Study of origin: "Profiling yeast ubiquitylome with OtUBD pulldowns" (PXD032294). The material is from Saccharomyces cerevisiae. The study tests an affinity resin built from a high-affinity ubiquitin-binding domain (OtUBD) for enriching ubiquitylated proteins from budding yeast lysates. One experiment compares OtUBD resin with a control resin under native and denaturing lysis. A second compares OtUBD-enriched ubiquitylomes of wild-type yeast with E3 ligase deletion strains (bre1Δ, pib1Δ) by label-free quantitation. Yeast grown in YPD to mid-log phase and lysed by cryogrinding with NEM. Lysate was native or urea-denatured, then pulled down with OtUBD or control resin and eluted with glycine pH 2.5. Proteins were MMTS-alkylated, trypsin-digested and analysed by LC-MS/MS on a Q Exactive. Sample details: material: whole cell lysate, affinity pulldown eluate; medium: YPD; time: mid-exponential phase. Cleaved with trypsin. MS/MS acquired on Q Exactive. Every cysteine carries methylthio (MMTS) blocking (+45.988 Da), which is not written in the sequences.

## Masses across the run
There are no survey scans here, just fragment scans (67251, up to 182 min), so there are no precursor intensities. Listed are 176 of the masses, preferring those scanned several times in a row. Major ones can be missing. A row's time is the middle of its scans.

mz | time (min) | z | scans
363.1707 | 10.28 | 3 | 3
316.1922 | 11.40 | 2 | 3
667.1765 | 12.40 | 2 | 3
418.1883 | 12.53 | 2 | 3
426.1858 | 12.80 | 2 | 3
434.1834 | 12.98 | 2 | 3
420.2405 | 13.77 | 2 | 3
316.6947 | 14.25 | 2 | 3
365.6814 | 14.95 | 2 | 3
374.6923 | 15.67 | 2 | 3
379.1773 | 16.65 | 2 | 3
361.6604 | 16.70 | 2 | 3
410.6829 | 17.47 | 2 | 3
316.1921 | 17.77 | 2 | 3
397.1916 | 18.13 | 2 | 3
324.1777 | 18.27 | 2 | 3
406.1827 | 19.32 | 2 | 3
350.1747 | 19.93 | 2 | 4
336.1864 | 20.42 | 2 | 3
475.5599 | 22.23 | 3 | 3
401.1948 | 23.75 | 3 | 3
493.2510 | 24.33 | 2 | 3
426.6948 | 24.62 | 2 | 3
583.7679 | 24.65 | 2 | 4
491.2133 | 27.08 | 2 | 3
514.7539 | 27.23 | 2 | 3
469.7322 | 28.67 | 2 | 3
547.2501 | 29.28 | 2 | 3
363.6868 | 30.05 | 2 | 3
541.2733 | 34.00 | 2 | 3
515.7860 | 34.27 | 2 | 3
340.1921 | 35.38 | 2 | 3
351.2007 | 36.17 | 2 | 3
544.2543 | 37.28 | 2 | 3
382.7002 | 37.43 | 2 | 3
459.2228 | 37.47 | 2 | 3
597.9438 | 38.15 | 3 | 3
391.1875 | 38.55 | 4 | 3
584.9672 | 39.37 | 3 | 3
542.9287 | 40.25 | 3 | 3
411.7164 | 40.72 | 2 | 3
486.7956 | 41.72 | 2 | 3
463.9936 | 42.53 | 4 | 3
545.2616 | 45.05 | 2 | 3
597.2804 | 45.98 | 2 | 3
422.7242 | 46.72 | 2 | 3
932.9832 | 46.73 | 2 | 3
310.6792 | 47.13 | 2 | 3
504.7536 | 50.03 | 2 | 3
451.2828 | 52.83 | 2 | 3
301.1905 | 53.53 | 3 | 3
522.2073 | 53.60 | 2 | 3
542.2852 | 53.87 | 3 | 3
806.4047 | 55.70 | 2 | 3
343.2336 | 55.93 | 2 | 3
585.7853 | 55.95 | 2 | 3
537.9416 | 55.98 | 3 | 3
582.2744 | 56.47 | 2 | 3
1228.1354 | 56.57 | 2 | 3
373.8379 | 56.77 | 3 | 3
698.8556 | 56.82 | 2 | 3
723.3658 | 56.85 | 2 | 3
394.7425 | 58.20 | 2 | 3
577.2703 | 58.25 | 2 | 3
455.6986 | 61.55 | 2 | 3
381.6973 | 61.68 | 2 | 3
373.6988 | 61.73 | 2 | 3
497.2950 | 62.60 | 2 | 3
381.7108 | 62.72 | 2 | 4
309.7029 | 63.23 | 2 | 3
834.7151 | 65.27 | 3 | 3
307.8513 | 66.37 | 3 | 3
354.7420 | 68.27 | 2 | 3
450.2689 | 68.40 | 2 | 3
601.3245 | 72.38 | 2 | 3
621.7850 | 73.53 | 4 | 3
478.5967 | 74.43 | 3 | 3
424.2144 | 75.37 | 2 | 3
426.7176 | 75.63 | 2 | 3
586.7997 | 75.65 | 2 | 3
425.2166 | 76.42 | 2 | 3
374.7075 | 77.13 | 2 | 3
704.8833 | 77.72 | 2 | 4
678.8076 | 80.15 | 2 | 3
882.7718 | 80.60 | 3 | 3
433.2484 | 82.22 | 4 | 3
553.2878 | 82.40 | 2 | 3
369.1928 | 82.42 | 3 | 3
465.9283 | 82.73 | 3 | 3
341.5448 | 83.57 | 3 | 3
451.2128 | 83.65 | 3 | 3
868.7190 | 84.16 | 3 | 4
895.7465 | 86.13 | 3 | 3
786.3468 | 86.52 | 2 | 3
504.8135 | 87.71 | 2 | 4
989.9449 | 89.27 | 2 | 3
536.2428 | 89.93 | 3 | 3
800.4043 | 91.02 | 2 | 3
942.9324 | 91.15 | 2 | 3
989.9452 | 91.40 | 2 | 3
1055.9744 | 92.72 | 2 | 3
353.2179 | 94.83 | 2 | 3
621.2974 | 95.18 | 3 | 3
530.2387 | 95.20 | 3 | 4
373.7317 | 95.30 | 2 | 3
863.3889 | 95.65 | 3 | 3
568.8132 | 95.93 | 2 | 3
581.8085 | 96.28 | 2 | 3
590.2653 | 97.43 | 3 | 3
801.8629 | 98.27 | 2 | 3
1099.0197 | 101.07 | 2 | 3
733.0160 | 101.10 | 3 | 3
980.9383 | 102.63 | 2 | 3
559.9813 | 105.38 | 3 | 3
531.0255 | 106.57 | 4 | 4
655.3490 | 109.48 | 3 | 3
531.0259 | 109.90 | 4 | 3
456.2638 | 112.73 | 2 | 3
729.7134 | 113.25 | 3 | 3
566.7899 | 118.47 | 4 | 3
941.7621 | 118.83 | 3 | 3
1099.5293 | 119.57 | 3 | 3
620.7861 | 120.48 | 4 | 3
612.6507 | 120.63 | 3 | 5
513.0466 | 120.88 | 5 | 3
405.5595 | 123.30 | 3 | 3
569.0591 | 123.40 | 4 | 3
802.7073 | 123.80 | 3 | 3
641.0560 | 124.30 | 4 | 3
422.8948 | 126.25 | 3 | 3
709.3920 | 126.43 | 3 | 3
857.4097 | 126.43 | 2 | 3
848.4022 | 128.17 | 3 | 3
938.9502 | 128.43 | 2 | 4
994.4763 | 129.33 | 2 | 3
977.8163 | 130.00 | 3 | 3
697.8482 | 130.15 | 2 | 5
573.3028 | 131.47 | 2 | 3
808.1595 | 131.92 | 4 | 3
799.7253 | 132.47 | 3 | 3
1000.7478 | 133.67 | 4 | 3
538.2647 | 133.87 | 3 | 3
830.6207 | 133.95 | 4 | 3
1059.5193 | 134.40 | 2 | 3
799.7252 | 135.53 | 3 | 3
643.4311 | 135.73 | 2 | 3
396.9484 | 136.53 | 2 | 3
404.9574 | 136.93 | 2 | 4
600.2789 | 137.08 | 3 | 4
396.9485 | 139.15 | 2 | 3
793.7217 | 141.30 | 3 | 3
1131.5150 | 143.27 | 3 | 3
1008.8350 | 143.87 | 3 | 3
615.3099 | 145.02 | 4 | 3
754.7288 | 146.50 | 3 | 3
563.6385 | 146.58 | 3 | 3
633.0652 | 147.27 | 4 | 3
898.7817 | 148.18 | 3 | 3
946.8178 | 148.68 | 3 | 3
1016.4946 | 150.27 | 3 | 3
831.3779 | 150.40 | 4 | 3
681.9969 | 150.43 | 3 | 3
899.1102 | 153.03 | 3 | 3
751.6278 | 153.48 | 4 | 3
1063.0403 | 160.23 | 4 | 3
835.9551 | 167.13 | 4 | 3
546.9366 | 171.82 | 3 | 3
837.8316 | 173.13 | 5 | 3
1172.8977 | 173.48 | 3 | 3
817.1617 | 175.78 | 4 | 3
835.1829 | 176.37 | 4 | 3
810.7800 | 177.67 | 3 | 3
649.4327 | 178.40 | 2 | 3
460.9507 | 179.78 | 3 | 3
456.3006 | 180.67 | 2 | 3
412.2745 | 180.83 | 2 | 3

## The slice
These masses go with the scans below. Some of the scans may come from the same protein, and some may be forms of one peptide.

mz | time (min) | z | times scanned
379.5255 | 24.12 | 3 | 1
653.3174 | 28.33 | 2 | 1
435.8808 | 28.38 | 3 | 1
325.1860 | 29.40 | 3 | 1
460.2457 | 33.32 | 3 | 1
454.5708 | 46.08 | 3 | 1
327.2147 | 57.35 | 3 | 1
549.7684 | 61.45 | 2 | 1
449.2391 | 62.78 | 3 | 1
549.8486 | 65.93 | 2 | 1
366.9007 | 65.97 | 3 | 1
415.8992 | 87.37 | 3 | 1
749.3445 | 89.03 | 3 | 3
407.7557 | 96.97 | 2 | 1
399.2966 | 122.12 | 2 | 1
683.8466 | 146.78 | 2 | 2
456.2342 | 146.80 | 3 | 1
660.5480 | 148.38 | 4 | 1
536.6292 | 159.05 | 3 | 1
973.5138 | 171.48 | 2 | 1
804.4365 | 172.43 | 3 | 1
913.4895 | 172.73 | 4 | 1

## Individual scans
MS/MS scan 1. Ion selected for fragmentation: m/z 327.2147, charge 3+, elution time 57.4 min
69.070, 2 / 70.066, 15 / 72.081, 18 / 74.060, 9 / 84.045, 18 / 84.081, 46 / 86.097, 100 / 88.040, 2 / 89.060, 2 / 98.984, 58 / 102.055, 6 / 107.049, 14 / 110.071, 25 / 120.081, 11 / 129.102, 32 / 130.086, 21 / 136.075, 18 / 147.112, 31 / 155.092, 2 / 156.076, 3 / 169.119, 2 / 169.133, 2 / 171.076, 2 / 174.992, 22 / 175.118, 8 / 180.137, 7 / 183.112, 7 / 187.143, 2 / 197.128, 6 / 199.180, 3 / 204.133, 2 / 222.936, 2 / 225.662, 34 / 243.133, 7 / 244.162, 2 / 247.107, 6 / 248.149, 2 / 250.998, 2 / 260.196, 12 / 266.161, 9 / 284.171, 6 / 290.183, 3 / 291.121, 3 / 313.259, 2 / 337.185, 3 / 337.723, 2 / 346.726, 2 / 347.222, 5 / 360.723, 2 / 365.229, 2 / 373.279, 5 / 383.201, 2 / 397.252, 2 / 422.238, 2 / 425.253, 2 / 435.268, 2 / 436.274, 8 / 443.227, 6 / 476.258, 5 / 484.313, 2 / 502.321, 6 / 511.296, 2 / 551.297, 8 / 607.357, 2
Peptide candidates:
1. HKVIELLK (confidence 99%)
Marked peaks:
72.08,imm. V
74.06,y1²⁺
84.05,imm. E-H2O
84.08,imm. K-NH3
86.10,imm. L/I
102.06,imm. E
110.07,imm. H
129.10,y1-H2O
130.09,y1-NH3
147.11,y1
187.14,y3²⁺
248.15,b2-H2O
260.20,y2
266.16,b2
347.22,b3-H2O
360.72,b6²⁺
365.23,b3
373.28,y3
484.31,y4-H2O
502.32,y4
607.36,b5

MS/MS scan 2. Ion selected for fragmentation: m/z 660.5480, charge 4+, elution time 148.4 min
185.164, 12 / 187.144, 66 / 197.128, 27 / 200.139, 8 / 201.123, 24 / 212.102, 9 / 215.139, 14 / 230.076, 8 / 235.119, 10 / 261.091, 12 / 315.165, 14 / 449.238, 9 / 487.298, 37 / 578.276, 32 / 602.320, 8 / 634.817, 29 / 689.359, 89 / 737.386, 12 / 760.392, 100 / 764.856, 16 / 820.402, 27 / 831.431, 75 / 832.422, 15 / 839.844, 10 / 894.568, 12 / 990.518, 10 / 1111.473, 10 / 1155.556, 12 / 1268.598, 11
Peptide candidates:
1. AKDPHAYISGDIMECMAASDNVVR (confidence 90%)
Marked peaks:
200.14,b2
201.12,internal IS
230.08,internal DN
235.12,internal PH
261.09,internal ME
315.17,b3
487.30,y4
578.28,b11²⁺
602.32,y5
634.82,b12²⁺
689.36,y6
760.39,y7
764.86,b14²⁺
831.43,y8
1111.47,y10
1155.56,b11

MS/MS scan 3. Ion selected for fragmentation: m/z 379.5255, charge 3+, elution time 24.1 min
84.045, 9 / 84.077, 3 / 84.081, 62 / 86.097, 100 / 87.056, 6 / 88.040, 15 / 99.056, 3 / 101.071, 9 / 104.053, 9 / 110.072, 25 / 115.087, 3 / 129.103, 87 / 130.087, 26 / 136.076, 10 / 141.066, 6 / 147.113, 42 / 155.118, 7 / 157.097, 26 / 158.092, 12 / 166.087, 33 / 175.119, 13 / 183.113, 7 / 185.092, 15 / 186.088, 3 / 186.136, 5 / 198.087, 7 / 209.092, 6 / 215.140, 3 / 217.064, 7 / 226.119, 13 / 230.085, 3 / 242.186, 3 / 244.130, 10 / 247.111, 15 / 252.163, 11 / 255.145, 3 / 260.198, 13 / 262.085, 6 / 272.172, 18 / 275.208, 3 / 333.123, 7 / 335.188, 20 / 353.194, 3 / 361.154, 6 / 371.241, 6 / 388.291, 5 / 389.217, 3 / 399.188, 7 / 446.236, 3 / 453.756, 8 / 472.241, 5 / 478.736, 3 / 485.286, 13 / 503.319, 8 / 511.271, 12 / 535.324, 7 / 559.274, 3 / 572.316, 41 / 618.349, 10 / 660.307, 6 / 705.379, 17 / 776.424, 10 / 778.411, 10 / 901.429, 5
Peptide candidates:
1. VM[+15.9949]NASDDKIK (confidence 99%)
Marked peaks:
84.08,imm. K-NH3
86.10,imm. L/I
87.06,imm. N
88.04,imm. D
104.05,imm. M
129.10,y1-H2O
130.09,y1-NH3
147.11,y1
183.11,b2-CH4SO
186.14,y3-NH3²⁺
242.19,y2-H2O
247.11,b2
252.16,y4²⁺
260.20,y2
333.12,internal M[+15.9949]NA
353.19,y6²⁺
361.15,b3
388.29,y3
472.24,internal DDKI
503.32,y4
618.35,y5
705.38,y6
776.42,y7

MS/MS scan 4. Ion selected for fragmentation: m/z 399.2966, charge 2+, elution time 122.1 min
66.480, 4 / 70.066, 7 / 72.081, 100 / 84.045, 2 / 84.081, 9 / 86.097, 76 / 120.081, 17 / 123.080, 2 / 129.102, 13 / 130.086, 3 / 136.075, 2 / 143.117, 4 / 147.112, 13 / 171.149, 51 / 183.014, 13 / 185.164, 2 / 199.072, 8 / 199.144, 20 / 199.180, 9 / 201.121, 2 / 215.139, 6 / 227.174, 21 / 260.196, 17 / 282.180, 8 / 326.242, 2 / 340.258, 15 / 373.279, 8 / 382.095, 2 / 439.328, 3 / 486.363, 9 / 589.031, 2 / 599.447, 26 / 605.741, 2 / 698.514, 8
Peptide candidates:
1. VVLLILK (confidence 99%)
Marked peaks:
72.08,imm. V
84.08,imm. K-NH3
86.10,imm. L/I
129.10,y1-H2O
130.09,y1-NH3
147.11,y1
171.15,a2
199.14,b2
199.18,internal LL-CO
227.17,internal LL
260.20,y2
326.24,internal VLL
340.26,internal LLI
373.28,y3
439.33,internal VLLI
486.36,y4
599.45,y5
698.51,y6

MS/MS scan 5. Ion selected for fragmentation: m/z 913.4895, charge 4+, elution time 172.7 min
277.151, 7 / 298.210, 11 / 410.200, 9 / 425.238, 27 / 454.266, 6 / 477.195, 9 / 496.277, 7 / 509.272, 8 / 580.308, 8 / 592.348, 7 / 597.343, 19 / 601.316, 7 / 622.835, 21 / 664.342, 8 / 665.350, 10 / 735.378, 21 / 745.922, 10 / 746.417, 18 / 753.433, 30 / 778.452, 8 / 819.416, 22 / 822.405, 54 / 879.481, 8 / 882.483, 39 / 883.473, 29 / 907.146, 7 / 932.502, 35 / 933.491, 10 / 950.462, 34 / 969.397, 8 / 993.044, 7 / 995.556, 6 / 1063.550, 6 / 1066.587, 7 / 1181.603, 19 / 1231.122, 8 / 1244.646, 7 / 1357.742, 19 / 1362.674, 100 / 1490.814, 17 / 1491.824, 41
Peptide candidates:
1. LLAFASSELPPSQVASVIVEHIPAMLQSANVFER (confidence 90%)
Marked peaks:
298.21,b3
410.20,internal PPSQ
509.27,internal PPSQV
580.31,internal PPSQVA
664.34,y5
735.38,y6
819.42,b8
822.41,y7
907.15,y25³⁺
932.50,b9
950.46,y8
1063.55,y9
1362.67,y12

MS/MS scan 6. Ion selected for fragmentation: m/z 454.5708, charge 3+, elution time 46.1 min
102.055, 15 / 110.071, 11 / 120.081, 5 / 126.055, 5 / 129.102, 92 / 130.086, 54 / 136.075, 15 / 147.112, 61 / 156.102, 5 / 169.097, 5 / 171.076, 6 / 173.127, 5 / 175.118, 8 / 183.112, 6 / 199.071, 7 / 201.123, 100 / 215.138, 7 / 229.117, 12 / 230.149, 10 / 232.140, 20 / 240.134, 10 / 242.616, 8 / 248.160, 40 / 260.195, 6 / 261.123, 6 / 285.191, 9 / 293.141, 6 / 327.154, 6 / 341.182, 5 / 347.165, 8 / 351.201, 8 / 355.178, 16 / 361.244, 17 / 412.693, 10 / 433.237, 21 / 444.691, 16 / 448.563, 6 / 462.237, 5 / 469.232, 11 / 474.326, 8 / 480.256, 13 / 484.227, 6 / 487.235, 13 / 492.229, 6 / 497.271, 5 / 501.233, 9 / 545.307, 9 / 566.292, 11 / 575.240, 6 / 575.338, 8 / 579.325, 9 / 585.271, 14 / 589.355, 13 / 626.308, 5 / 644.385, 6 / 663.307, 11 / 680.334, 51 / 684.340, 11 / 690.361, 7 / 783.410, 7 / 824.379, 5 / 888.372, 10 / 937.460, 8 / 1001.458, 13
Peptide candidates:
1. [-17.0265]-QKKEEM[+15.9949]DLITK (confidence 99%)
Marked peaks:
102.06,imm. E
129.10,y1-H2O
130.09,y1-NH3
147.11,y1
230.15,y2-H2O
240.13,b2
248.16,y2
351.20,b3-NH3
361.24,y3
433.24,precursor-CH4SO³⁺
444.69,b7²⁺
448.56,precursor-H2O³⁺
474.33,y4
492.23,b8-H2O²⁺
497.27,b4
501.23,b8²⁺
589.36,y5
626.31,b5
824.38,b7-CH4SO
888.37,b7
937.46,b8-CH4SO
1001.46,b8

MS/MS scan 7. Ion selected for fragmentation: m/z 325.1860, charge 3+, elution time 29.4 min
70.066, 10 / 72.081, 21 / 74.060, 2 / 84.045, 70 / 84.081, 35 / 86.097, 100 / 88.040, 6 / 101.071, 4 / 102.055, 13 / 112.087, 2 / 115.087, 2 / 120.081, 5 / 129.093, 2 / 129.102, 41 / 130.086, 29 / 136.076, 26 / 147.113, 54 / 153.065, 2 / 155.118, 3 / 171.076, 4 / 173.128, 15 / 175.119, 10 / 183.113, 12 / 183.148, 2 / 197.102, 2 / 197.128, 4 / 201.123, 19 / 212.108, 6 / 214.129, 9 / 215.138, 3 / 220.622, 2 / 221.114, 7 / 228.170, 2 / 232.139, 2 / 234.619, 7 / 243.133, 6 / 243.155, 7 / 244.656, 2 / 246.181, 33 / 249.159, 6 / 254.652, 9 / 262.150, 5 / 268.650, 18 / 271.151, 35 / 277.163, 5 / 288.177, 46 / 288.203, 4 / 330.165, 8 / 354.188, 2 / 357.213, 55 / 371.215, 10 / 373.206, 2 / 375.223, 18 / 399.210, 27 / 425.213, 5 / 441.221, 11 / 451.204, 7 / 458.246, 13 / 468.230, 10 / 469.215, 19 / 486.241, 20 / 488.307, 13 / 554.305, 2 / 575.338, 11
Peptide candidates:
1. RGGQSLEVK (confidence 99%)
Marked peaks:
72.08,imm. V
74.06,y1²⁺
84.05,imm. E-H2O
84.08,imm. K-NH3
86.10,imm. L/I
101.07,imm. Q
102.06,imm. E
112.09,imm. R-NH3
129.10,y1-H2O
130.09,y1-NH3
147.11,y1
173.13,internal SL-CO
183.11,internal SL-H2O
197.10,b2-NH3
201.12,internal SL
214.13,b2
215.14,internal LE-CO
228.17,y2-H2O
234.62,b5-H2O²⁺
243.13,internal LE
243.16,a3
244.66,y4²⁺
246.18,y2
271.15,b3
288.18,y5²⁺
330.17,internal SLE
357.21,y3-H2O
371.22,a4
375.22,y3
399.21,b4
458.25,a5
468.23,b5-H2O
469.22,b5-NH3
486.24,b5
488.31,y4
575.34,y5

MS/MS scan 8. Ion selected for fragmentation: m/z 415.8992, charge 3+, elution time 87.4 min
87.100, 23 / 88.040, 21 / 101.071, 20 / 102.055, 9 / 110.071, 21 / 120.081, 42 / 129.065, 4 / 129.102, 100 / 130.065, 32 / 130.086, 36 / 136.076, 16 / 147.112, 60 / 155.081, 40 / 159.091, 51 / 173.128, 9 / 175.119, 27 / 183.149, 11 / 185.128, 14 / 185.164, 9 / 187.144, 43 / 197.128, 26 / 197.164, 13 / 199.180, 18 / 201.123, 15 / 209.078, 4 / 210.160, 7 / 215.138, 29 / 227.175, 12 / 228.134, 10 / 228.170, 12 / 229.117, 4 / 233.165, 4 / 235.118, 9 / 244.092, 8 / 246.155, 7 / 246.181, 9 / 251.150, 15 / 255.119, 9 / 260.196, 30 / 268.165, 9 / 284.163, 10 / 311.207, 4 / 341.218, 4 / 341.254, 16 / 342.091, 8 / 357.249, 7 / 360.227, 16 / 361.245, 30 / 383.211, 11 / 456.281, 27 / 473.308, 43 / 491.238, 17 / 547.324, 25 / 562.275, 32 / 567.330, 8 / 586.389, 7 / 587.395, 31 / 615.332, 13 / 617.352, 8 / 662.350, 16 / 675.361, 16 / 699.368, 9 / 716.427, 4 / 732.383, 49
Peptide candidates:
1. KVLDQDWTLK (confidence 99%)
Marked peaks:
88.04,imm. D
101.07,imm. Q
129.10,y1-H2O
130.09,y1-NH3
147.11,y1
159.09,imm. W
210.16,b2-H2O
228.17,b2
260.20,y2
284.16,b5-NH3²⁺
341.25,b3
361.25,y3
456.28,b4
547.32,y4
662.35,y5
699.37,b6

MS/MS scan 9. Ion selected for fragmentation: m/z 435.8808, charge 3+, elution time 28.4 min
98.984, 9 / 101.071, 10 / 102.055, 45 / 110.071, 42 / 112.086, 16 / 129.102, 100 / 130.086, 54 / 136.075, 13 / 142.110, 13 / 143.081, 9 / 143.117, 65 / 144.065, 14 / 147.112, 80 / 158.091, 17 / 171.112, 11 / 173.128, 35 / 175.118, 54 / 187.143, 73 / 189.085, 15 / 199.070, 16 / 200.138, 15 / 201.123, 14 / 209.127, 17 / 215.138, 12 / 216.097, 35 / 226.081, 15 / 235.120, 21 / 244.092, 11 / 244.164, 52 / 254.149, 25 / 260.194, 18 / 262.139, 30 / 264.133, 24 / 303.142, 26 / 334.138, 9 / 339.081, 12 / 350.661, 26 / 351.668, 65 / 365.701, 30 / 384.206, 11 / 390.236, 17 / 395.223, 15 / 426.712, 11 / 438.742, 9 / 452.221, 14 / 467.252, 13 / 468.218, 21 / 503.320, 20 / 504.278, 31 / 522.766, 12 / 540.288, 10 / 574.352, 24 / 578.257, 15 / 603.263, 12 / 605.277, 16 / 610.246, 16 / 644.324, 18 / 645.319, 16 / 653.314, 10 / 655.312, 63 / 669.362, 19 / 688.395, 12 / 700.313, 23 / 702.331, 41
Peptide candidates:
1. NEEGSTNALKDK (confidence 99%)
Marked peaks:
102.06,imm. E
129.10,y1-H2O
130.09,y1-NH3
147.11,y1
216.10,a2
226.08,b2-H2O
244.09,b2
262.14,y2
390.24,y3
395.22,y7²⁺
438.74,y8²⁺
467.25,y9²⁺
503.32,y4
522.77,y10-H2O²⁺
574.35,y5
653.31,precursor²⁺
688.40,y6

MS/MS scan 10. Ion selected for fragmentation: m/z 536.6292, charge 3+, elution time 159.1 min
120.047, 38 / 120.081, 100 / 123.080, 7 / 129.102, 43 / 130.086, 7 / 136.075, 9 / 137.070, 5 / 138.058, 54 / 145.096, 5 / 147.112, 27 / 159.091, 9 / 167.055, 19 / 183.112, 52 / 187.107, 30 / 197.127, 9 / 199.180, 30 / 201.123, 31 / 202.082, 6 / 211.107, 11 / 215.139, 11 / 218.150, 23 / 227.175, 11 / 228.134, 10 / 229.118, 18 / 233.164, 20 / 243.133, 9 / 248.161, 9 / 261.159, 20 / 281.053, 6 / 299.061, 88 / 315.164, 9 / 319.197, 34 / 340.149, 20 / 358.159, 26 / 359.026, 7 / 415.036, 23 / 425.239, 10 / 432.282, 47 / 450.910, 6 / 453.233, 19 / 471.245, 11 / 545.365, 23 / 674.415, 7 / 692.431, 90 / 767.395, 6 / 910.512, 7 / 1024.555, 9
Peptide candidates:
1. EVEIINSMFLLTAK (confidence 99%)
Marked peaks:
120.08,imm. F
129.10,y1-H2O
130.09,y1-NH3
147.11,y1
197.13,internal LT-H2O
199.18,internal II-CO
201.12,a2
202.08,internal NS
211.11,b2-H2O
215.14,internal LT
218.15,y2
227.18,internal II
228.13,internal IN
229.12,b2
233.16,internal FL-CO
243.13,internal EI
261.16,internal FL
315.16,internal INS
319.20,y3
340.15,b3-H2O
358.16,b3
432.28,y4
453.23,b4-H2O
471.25,b4
545.37,y5
674.42,y6-H2O
692.43,y6
767.40,b7-H2O
910.51,y8
1024.56,y9

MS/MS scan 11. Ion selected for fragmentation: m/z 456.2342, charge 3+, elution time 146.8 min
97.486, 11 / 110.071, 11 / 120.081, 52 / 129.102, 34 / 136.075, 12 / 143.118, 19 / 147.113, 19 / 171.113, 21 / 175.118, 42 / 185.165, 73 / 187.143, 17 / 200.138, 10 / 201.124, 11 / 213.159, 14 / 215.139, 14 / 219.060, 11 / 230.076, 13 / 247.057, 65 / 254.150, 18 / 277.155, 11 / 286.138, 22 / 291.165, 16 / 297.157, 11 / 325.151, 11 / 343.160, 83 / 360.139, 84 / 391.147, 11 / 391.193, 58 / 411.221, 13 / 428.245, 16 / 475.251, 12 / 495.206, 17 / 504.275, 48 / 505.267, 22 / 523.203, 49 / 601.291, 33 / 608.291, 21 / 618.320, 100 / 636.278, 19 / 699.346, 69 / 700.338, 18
Peptide candidates:
1. PCIYLINLSER (confidence 99%)
Marked peaks:
136.08,imm. Y
175.12,y1
201.12,internal LS
219.06,a2
247.06,b2
277.16,internal IY
360.14,b3
391.19,y3
495.21,a4
504.28,y4
523.20,b4
601.29,y5-NH3
618.32,y5

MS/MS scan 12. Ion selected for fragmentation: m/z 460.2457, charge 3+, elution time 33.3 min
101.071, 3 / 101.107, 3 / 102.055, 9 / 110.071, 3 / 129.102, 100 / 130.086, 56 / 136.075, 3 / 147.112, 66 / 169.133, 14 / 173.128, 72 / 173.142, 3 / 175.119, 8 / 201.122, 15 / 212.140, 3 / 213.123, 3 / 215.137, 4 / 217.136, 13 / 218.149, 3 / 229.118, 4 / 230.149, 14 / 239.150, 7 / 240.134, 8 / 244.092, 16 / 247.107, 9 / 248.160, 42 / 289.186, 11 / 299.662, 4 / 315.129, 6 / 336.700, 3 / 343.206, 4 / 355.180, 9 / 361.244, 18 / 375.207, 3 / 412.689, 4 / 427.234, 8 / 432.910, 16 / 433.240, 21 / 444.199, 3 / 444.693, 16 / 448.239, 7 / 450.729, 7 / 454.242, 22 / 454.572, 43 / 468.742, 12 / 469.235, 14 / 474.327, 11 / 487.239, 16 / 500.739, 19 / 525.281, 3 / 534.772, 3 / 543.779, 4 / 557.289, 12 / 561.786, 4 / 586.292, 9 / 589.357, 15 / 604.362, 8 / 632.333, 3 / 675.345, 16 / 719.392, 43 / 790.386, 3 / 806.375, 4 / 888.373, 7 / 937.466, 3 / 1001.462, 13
Against scan 6, this peptide measures about 17.02 Da heavier. The peaks in common include scan 6's y1, y2, y3, y4 and y5.
Peptide candidates:
1. QKKEEM[+15.9949]DLITK (confidence 99%)
Marked peaks:
101.07,a1
101.11,imm. K
102.06,imm. E
129.10,y1-H2O
130.09,y1-NH3
147.11,y1
201.12,internal DL-CO
215.14,internal IT
229.12,internal DL
230.15,y2-H2O
239.15,b2-H2O
240.13,b2-NH3
248.16,y2
361.24,y3
444.20,b7-H2O²⁺
444.69,b7-NH3²⁺
454.24,precursor-H2O³⁺
454.57,precursor-NH3³⁺
474.33,y4
500.74,b8-H2O²⁺
557.29,b9-H2O²⁺
561.79,y9²⁺
589.36,y5
888.37,b7-NH3
1001.46,b8-NH3

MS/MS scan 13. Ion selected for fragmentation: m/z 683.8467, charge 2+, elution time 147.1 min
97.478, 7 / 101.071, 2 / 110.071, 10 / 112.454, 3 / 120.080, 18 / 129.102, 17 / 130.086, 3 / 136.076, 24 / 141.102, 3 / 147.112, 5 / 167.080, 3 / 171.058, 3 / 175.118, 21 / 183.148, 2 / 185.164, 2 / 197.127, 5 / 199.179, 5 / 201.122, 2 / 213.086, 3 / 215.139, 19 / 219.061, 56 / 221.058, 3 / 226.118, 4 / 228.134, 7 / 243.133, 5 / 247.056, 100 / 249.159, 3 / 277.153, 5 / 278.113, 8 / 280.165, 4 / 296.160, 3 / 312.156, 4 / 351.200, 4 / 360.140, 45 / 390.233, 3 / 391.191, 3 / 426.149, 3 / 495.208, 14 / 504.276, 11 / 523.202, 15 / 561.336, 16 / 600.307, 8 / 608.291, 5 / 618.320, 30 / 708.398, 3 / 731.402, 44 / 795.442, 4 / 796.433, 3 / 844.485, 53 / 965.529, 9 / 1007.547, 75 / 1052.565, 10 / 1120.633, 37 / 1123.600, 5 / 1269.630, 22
The same neutral mass as scan 11, in a different charge state and at about the same time. The peaks in common include scan 11's b2, b3, b4, y1, y3, y4 and y5.
Peptide candidates:
1. PCIYLINLSER (confidence 99%)
Marked peaks:
136.08,imm. Y
175.12,y1
201.12,internal LS
219.06,a2
228.13,internal IN
247.06,b2
249.16,internal IY-CO
277.15,internal IY
360.14,b3
391.19,y3
426.15,internal CIY
495.21,a4
504.28,y4
523.20,b4
600.31,y5-H2O
618.32,y5
731.40,y6
844.49,y7
1007.55,y8
1120.63,y9
1269.63,y10

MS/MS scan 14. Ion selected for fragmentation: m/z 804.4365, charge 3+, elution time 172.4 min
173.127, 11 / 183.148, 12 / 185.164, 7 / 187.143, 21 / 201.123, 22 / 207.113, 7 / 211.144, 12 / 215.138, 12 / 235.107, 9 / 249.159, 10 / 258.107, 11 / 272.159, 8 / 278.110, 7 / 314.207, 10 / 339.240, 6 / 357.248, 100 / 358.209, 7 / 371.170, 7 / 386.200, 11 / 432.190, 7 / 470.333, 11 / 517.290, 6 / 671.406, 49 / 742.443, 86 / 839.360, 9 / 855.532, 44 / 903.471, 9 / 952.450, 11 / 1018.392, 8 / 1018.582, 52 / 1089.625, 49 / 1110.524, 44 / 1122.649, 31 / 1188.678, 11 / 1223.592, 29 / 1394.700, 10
Peptide candidates:
1. FKGDYNNISALVAYIASNLPIK (confidence 99%)
Marked peaks:
173.13,internal IS-CO
183.15,internal LP-CO
201.12,internal IS
207.11,internal AY-CO
211.14,internal LP
235.11,internal AY
272.16,internal ISA
339.24,y3-H2O
357.25,y3
386.20,internal NISA
470.33,y4
671.41,y6
742.44,y7
839.36,b7
855.53,y8
952.45,b8
1018.58,y9
1089.63,y10
1110.52,b10
1188.68,y11
1223.59,b11

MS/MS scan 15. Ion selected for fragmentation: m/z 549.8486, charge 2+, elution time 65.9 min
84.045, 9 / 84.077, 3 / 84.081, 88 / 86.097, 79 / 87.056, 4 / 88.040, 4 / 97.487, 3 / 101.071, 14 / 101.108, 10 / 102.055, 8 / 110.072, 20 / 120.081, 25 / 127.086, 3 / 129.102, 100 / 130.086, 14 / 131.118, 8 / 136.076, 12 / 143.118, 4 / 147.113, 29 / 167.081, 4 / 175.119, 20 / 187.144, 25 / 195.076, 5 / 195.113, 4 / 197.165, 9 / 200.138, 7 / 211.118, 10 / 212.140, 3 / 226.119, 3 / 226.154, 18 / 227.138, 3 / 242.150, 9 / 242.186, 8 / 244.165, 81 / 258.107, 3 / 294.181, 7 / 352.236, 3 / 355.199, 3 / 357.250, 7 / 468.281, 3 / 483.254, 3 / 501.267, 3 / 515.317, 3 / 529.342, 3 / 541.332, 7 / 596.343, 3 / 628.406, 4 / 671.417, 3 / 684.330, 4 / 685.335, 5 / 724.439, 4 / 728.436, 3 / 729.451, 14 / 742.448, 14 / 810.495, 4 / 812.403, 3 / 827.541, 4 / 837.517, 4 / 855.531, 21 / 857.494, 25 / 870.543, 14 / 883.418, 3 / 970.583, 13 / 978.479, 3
Peptide candidates:
1. KLQTISALPK (confidence 99%)
Marked peaks:
84.05,imm. Q-NH3
84.08,imm. K-NH3
86.10,imm. L/I
101.07,imm. Q
101.11,a1
129.10,y1-H2O
130.09,y1-NH3
147.11,y1
226.15,y2-H2O
227.14,y2-NH3
242.15,internal LQ
242.19,b2
244.17,y2
352.24,b3-H2O
357.25,y3
468.28,b9-NH3²⁺
515.32,y5
541.33,precursor-NH3²⁺
628.41,y6
671.42,b6
724.44,b7-H2O
729.45,y7
742.45,b7
827.54,a8
837.52,b8-H2O
855.53,b8
970.58,y9

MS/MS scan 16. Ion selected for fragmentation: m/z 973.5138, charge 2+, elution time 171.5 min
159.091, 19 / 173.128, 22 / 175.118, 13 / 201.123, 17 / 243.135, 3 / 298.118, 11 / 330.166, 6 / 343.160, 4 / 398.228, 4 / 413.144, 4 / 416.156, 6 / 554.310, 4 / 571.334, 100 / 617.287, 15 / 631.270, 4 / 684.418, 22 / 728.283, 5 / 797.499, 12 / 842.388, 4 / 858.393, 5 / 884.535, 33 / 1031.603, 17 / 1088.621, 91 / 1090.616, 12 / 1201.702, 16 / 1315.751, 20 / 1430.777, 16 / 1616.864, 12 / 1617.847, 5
Peptide candidates:
1. SLEWDNLGFSLLPWIR (confidence 99%)
Marked peaks:
159.09,imm. W
173.13,a2
175.12,y1
201.12,b2
243.14,internal LE
330.17,b3
343.16,internal DNL
416.16,internal WDN
554.31,y4-NH3
571.33,y4
631.27,b5
684.42,y5
728.28,b6-NH3
797.50,y6
858.39,b7
884.54,y7
1031.60,y8
1088.62,y9
1201.70,y10
1315.75,y11
1430.78,y12
1616.86,y13

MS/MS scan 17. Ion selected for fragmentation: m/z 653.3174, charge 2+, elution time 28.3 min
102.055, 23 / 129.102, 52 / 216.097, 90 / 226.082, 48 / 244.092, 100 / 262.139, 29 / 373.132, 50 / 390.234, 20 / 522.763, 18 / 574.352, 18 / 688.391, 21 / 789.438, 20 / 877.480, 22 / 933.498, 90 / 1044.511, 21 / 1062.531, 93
The same neutral mass as scan 9, in a different charge state and at about the same time. Shared peaks include that scan's b2, y2, y3, y5 and y6.
Peptide candidates:
1. NEEGSTNALKDK (confidence 99%)
Marked peaks:
102.06,imm. E
129.10,y1-H2O
216.10,a2
226.08,b2-H2O
244.09,b2
262.14,y2
373.13,b3
390.23,y3
522.76,y10-H2O²⁺
574.35,y5
688.39,y6
789.44,y7
933.50,y9
1044.51,b10
1062.53,y10

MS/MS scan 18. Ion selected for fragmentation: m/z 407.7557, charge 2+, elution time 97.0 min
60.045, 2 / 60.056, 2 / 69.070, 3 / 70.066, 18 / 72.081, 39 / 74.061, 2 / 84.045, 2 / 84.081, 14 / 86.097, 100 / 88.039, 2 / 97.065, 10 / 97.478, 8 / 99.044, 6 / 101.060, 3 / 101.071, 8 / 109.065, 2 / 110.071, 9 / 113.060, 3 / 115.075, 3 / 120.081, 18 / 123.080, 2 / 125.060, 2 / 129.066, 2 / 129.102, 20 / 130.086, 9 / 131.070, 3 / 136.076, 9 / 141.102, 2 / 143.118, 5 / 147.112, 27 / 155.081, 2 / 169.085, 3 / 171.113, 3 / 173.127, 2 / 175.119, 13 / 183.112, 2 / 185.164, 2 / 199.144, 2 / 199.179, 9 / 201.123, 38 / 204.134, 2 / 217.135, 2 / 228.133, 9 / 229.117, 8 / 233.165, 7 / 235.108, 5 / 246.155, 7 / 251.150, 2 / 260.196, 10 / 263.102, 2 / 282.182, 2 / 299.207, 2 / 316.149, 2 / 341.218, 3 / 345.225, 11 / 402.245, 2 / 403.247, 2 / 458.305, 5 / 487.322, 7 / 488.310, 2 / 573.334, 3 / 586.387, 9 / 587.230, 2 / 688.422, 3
Peptide candidates: no reliable match

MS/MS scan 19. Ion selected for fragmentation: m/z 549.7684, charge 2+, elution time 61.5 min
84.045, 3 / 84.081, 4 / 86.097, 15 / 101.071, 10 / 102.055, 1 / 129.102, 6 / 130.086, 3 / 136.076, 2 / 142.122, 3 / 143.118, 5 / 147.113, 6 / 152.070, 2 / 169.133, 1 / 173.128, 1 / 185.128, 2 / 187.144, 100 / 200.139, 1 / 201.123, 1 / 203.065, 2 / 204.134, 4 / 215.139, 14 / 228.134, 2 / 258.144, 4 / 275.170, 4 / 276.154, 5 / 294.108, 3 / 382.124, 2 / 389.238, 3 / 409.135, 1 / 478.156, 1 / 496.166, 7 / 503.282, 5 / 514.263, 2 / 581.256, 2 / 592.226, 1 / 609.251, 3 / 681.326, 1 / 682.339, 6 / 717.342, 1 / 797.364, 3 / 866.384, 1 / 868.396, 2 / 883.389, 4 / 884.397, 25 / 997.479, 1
Peptide candidates:
1. TIRSM[+15.9949]ESMK (confidence 50%)
2. TIRSMESM[+15.9949]K (confidence 35%)
Marked peaks (best match):
84.05,imm. E-H2O
84.08,imm. K-NH3
86.10,imm. L/I
102.06,imm. E
129.10,y1-H2O
130.09,y1-NH3
147.11,y1
187.14,a2
215.14,b2
866.38,y7-H2O
884.40,y7
997.48,y8

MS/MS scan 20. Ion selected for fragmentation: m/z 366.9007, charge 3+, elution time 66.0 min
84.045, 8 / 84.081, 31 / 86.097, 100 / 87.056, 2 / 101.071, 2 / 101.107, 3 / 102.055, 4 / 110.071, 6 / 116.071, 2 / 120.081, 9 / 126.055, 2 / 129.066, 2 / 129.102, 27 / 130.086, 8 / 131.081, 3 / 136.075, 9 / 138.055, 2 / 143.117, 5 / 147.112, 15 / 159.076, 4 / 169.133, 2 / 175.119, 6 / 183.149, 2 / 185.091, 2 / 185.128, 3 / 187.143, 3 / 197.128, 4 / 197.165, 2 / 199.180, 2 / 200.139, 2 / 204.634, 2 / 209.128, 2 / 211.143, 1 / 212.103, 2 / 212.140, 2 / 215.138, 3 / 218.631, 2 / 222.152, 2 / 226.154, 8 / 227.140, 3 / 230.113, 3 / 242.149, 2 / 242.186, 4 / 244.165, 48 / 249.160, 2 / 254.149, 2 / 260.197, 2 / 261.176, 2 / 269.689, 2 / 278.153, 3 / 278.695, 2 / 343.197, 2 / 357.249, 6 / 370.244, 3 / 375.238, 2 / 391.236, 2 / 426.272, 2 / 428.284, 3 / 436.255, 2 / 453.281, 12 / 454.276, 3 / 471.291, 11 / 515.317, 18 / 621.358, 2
The same neutral mass as scan 15, in a different charge state and at about the same time. Shared peaks include that scan's b2, y1, y2, y3 and y5.
Peptide candidates:
1. KLQTISALPK (confidence 99%)
Marked peaks:
84.05,imm. Q-NH3
84.08,imm. K-NH3
86.10,imm. L/I
101.07,imm. Q
101.11,a1
129.10,y1-H2O
130.09,y1-NH3
131.08,internal SA-CO
147.11,y1
159.08,internal SA
183.15,internal LP-CO
185.13,internal AL
187.14,internal TI-CO
197.13,internal TI-H2O
211.14,internal LP
212.10,internal QT-H2O
215.14,internal TI
226.15,y2-H2O
227.14,y2-NH3
230.11,internal QT
242.15,internal LQ
242.19,b2
244.17,y2
249.16,y5-H2O²⁺
343.20,internal LQT
357.25,y3
370.24,b3
428.28,y4
453.28,b4-H2O
471.29,b4
515.32,y5

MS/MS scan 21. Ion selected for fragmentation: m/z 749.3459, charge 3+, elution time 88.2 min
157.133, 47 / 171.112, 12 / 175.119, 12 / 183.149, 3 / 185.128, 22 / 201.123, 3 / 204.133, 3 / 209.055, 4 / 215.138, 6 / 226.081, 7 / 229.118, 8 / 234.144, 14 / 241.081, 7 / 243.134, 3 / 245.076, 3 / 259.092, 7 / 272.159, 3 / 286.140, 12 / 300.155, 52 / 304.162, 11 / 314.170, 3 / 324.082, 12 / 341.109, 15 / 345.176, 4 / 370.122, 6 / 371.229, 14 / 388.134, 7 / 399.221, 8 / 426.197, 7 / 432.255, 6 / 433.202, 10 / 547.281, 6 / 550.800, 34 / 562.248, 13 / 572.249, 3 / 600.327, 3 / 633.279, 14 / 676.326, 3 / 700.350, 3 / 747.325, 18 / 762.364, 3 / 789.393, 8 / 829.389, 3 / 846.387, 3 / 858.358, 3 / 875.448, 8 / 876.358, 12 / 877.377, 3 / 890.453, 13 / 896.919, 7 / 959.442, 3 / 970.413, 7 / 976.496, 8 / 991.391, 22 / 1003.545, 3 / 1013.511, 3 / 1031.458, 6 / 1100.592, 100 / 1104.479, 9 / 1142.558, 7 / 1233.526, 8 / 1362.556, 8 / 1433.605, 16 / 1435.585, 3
Peptide candidates:
1. AIEEELKAEELDENAEEER (confidence 99%)
Marked peaks:
157.13,a2
175.12,y1
185.13,b2
304.16,y2
314.17,b3
370.12,internal EEE-H2O
371.23,internal ELK
388.13,internal EEE
433.20,y3
562.25,y4
572.25,b5
633.28,y5
747.33,y6
829.39,y14-NH3²⁺
858.36,y7-H2O
876.36,y7
991.39,y8
1013.51,b9
1031.46,y17²⁺
1104.48,y9
1142.56,b10
1233.53,y10
1362.56,y11
1433.61,y12

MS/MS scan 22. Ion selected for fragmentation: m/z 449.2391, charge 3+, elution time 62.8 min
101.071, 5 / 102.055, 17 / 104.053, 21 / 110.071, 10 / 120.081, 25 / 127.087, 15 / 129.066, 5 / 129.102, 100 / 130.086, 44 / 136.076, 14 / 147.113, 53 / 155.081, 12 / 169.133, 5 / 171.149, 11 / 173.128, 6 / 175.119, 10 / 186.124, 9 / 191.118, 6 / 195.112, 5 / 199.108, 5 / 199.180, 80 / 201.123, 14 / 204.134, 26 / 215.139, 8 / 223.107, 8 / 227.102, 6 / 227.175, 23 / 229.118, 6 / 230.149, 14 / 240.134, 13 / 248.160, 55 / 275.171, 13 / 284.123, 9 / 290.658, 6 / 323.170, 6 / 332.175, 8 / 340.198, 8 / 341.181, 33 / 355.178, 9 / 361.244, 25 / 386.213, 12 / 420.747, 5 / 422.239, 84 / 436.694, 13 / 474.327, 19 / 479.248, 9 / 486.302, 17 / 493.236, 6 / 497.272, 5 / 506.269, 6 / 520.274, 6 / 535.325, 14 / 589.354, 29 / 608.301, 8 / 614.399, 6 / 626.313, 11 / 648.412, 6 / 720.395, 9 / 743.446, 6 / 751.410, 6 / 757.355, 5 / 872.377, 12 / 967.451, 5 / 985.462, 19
Relative to scan 6, this peptide measures about 16.00 Da lighter. Shared peaks include that scan's b2, b4, b5, y1, y2, y3, y4 and y5. Shifted by that mass, divided by the ion's charge: scan 6's b7 to 872.38, b7²⁺ to 436.69, b8 to 985.46, b8²⁺ to 493.24.
Peptide candidates:
1. [-17.0265]-QKKEEMDLITK (confidence 99%)
Marked peaks:
101.07,imm. Q
102.06,imm. E
104.05,imm. M
129.10,y1-H2O
130.09,y1-NH3
147.11,y1
223.11,b2-NH3
230.15,y2-H2O
240.13,b2
248.16,y2
361.24,y3
436.69,b7²⁺
474.33,y4
493.24,b8²⁺
497.27,b4
589.35,y5
608.30,b5-H2O
626.31,b5
720.40,y6
757.36,b6
872.38,b7
967.45,b8-H2O
985.46,b8

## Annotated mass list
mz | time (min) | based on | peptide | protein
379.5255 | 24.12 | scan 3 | VM[+15.9949]NASDDKIK | PMI40
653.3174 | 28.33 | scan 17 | NEEGSTNALKDK | NOP13
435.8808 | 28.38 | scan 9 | NEEGSTNALKDK | NOP13
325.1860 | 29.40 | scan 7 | RGGQSLEVK | OLA1
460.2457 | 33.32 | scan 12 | QKKEEM[+15.9949]DLITK | OLA1
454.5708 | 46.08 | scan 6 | [-17.0265]-QKKEEM[+15.9949]DLITK | OLA1
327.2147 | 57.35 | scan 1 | HKVIELLK | KAP123
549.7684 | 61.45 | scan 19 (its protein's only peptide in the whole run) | TIRSM[+15.9949]ESMK (site uncertain) | CTF13 (rests on one peptide)
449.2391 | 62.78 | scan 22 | [-17.0265]-QKKEEMDLITK | OLA1
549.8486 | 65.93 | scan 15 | KLQTISALPK | OLA1
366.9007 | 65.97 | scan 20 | KLQTISALPK | OLA1
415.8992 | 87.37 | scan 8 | KVLDQDWTLK | PHO89
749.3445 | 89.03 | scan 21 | AIEEELKAEELDENAEEER | SPB4
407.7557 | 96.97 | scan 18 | not assigned | -
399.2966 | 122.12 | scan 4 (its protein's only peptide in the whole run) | VVLLILK | MCP2 (rests on one peptide)
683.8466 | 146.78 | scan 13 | PCIYLINLSER | OLA1
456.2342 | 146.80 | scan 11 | PCIYLINLSER | OLA1
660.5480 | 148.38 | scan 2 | AKDPHAYISGDIMECMAASDNVVR | PMI40
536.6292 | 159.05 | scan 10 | EVEIINSMFLLTAK | OLA1
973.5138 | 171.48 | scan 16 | SLEWDNLGFSLLPWIR | SPB4
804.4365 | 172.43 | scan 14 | FKGDYNNISALVAYIASNLPIK | RIO1
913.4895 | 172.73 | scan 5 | LLAFASSELPPSQVASVIVEHIPAMLQSANVFER | KAP123

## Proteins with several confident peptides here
- Scans 1 and 5: 2 peptides of Importin subunit beta-4 (KAP123, P40069). These scans cover residues 340-373 and 1085-1092 of its 1113 residues.
- Scans 2 and 3: 2 peptides of Mannose-6-phosphate isomerase (PMI40, P29952). These scans cover residues 207-216 and 277-300 of its 429 residues.
- Scans 6, 7, 10, 11, 12, 13, 15, 20 and 22: 5 peptides of Obg-like ATPase 1 (OLA1, P38219). These scans cover residues 173-192, 212-236 and 287-296 of its 394 residues.
- Scans 16 and 21: 2 peptides of ATP-dependent rRNA helicase SPB4 (SPB4, P25808). These scans cover residues 4-19 and 559-577 of its 606 residues.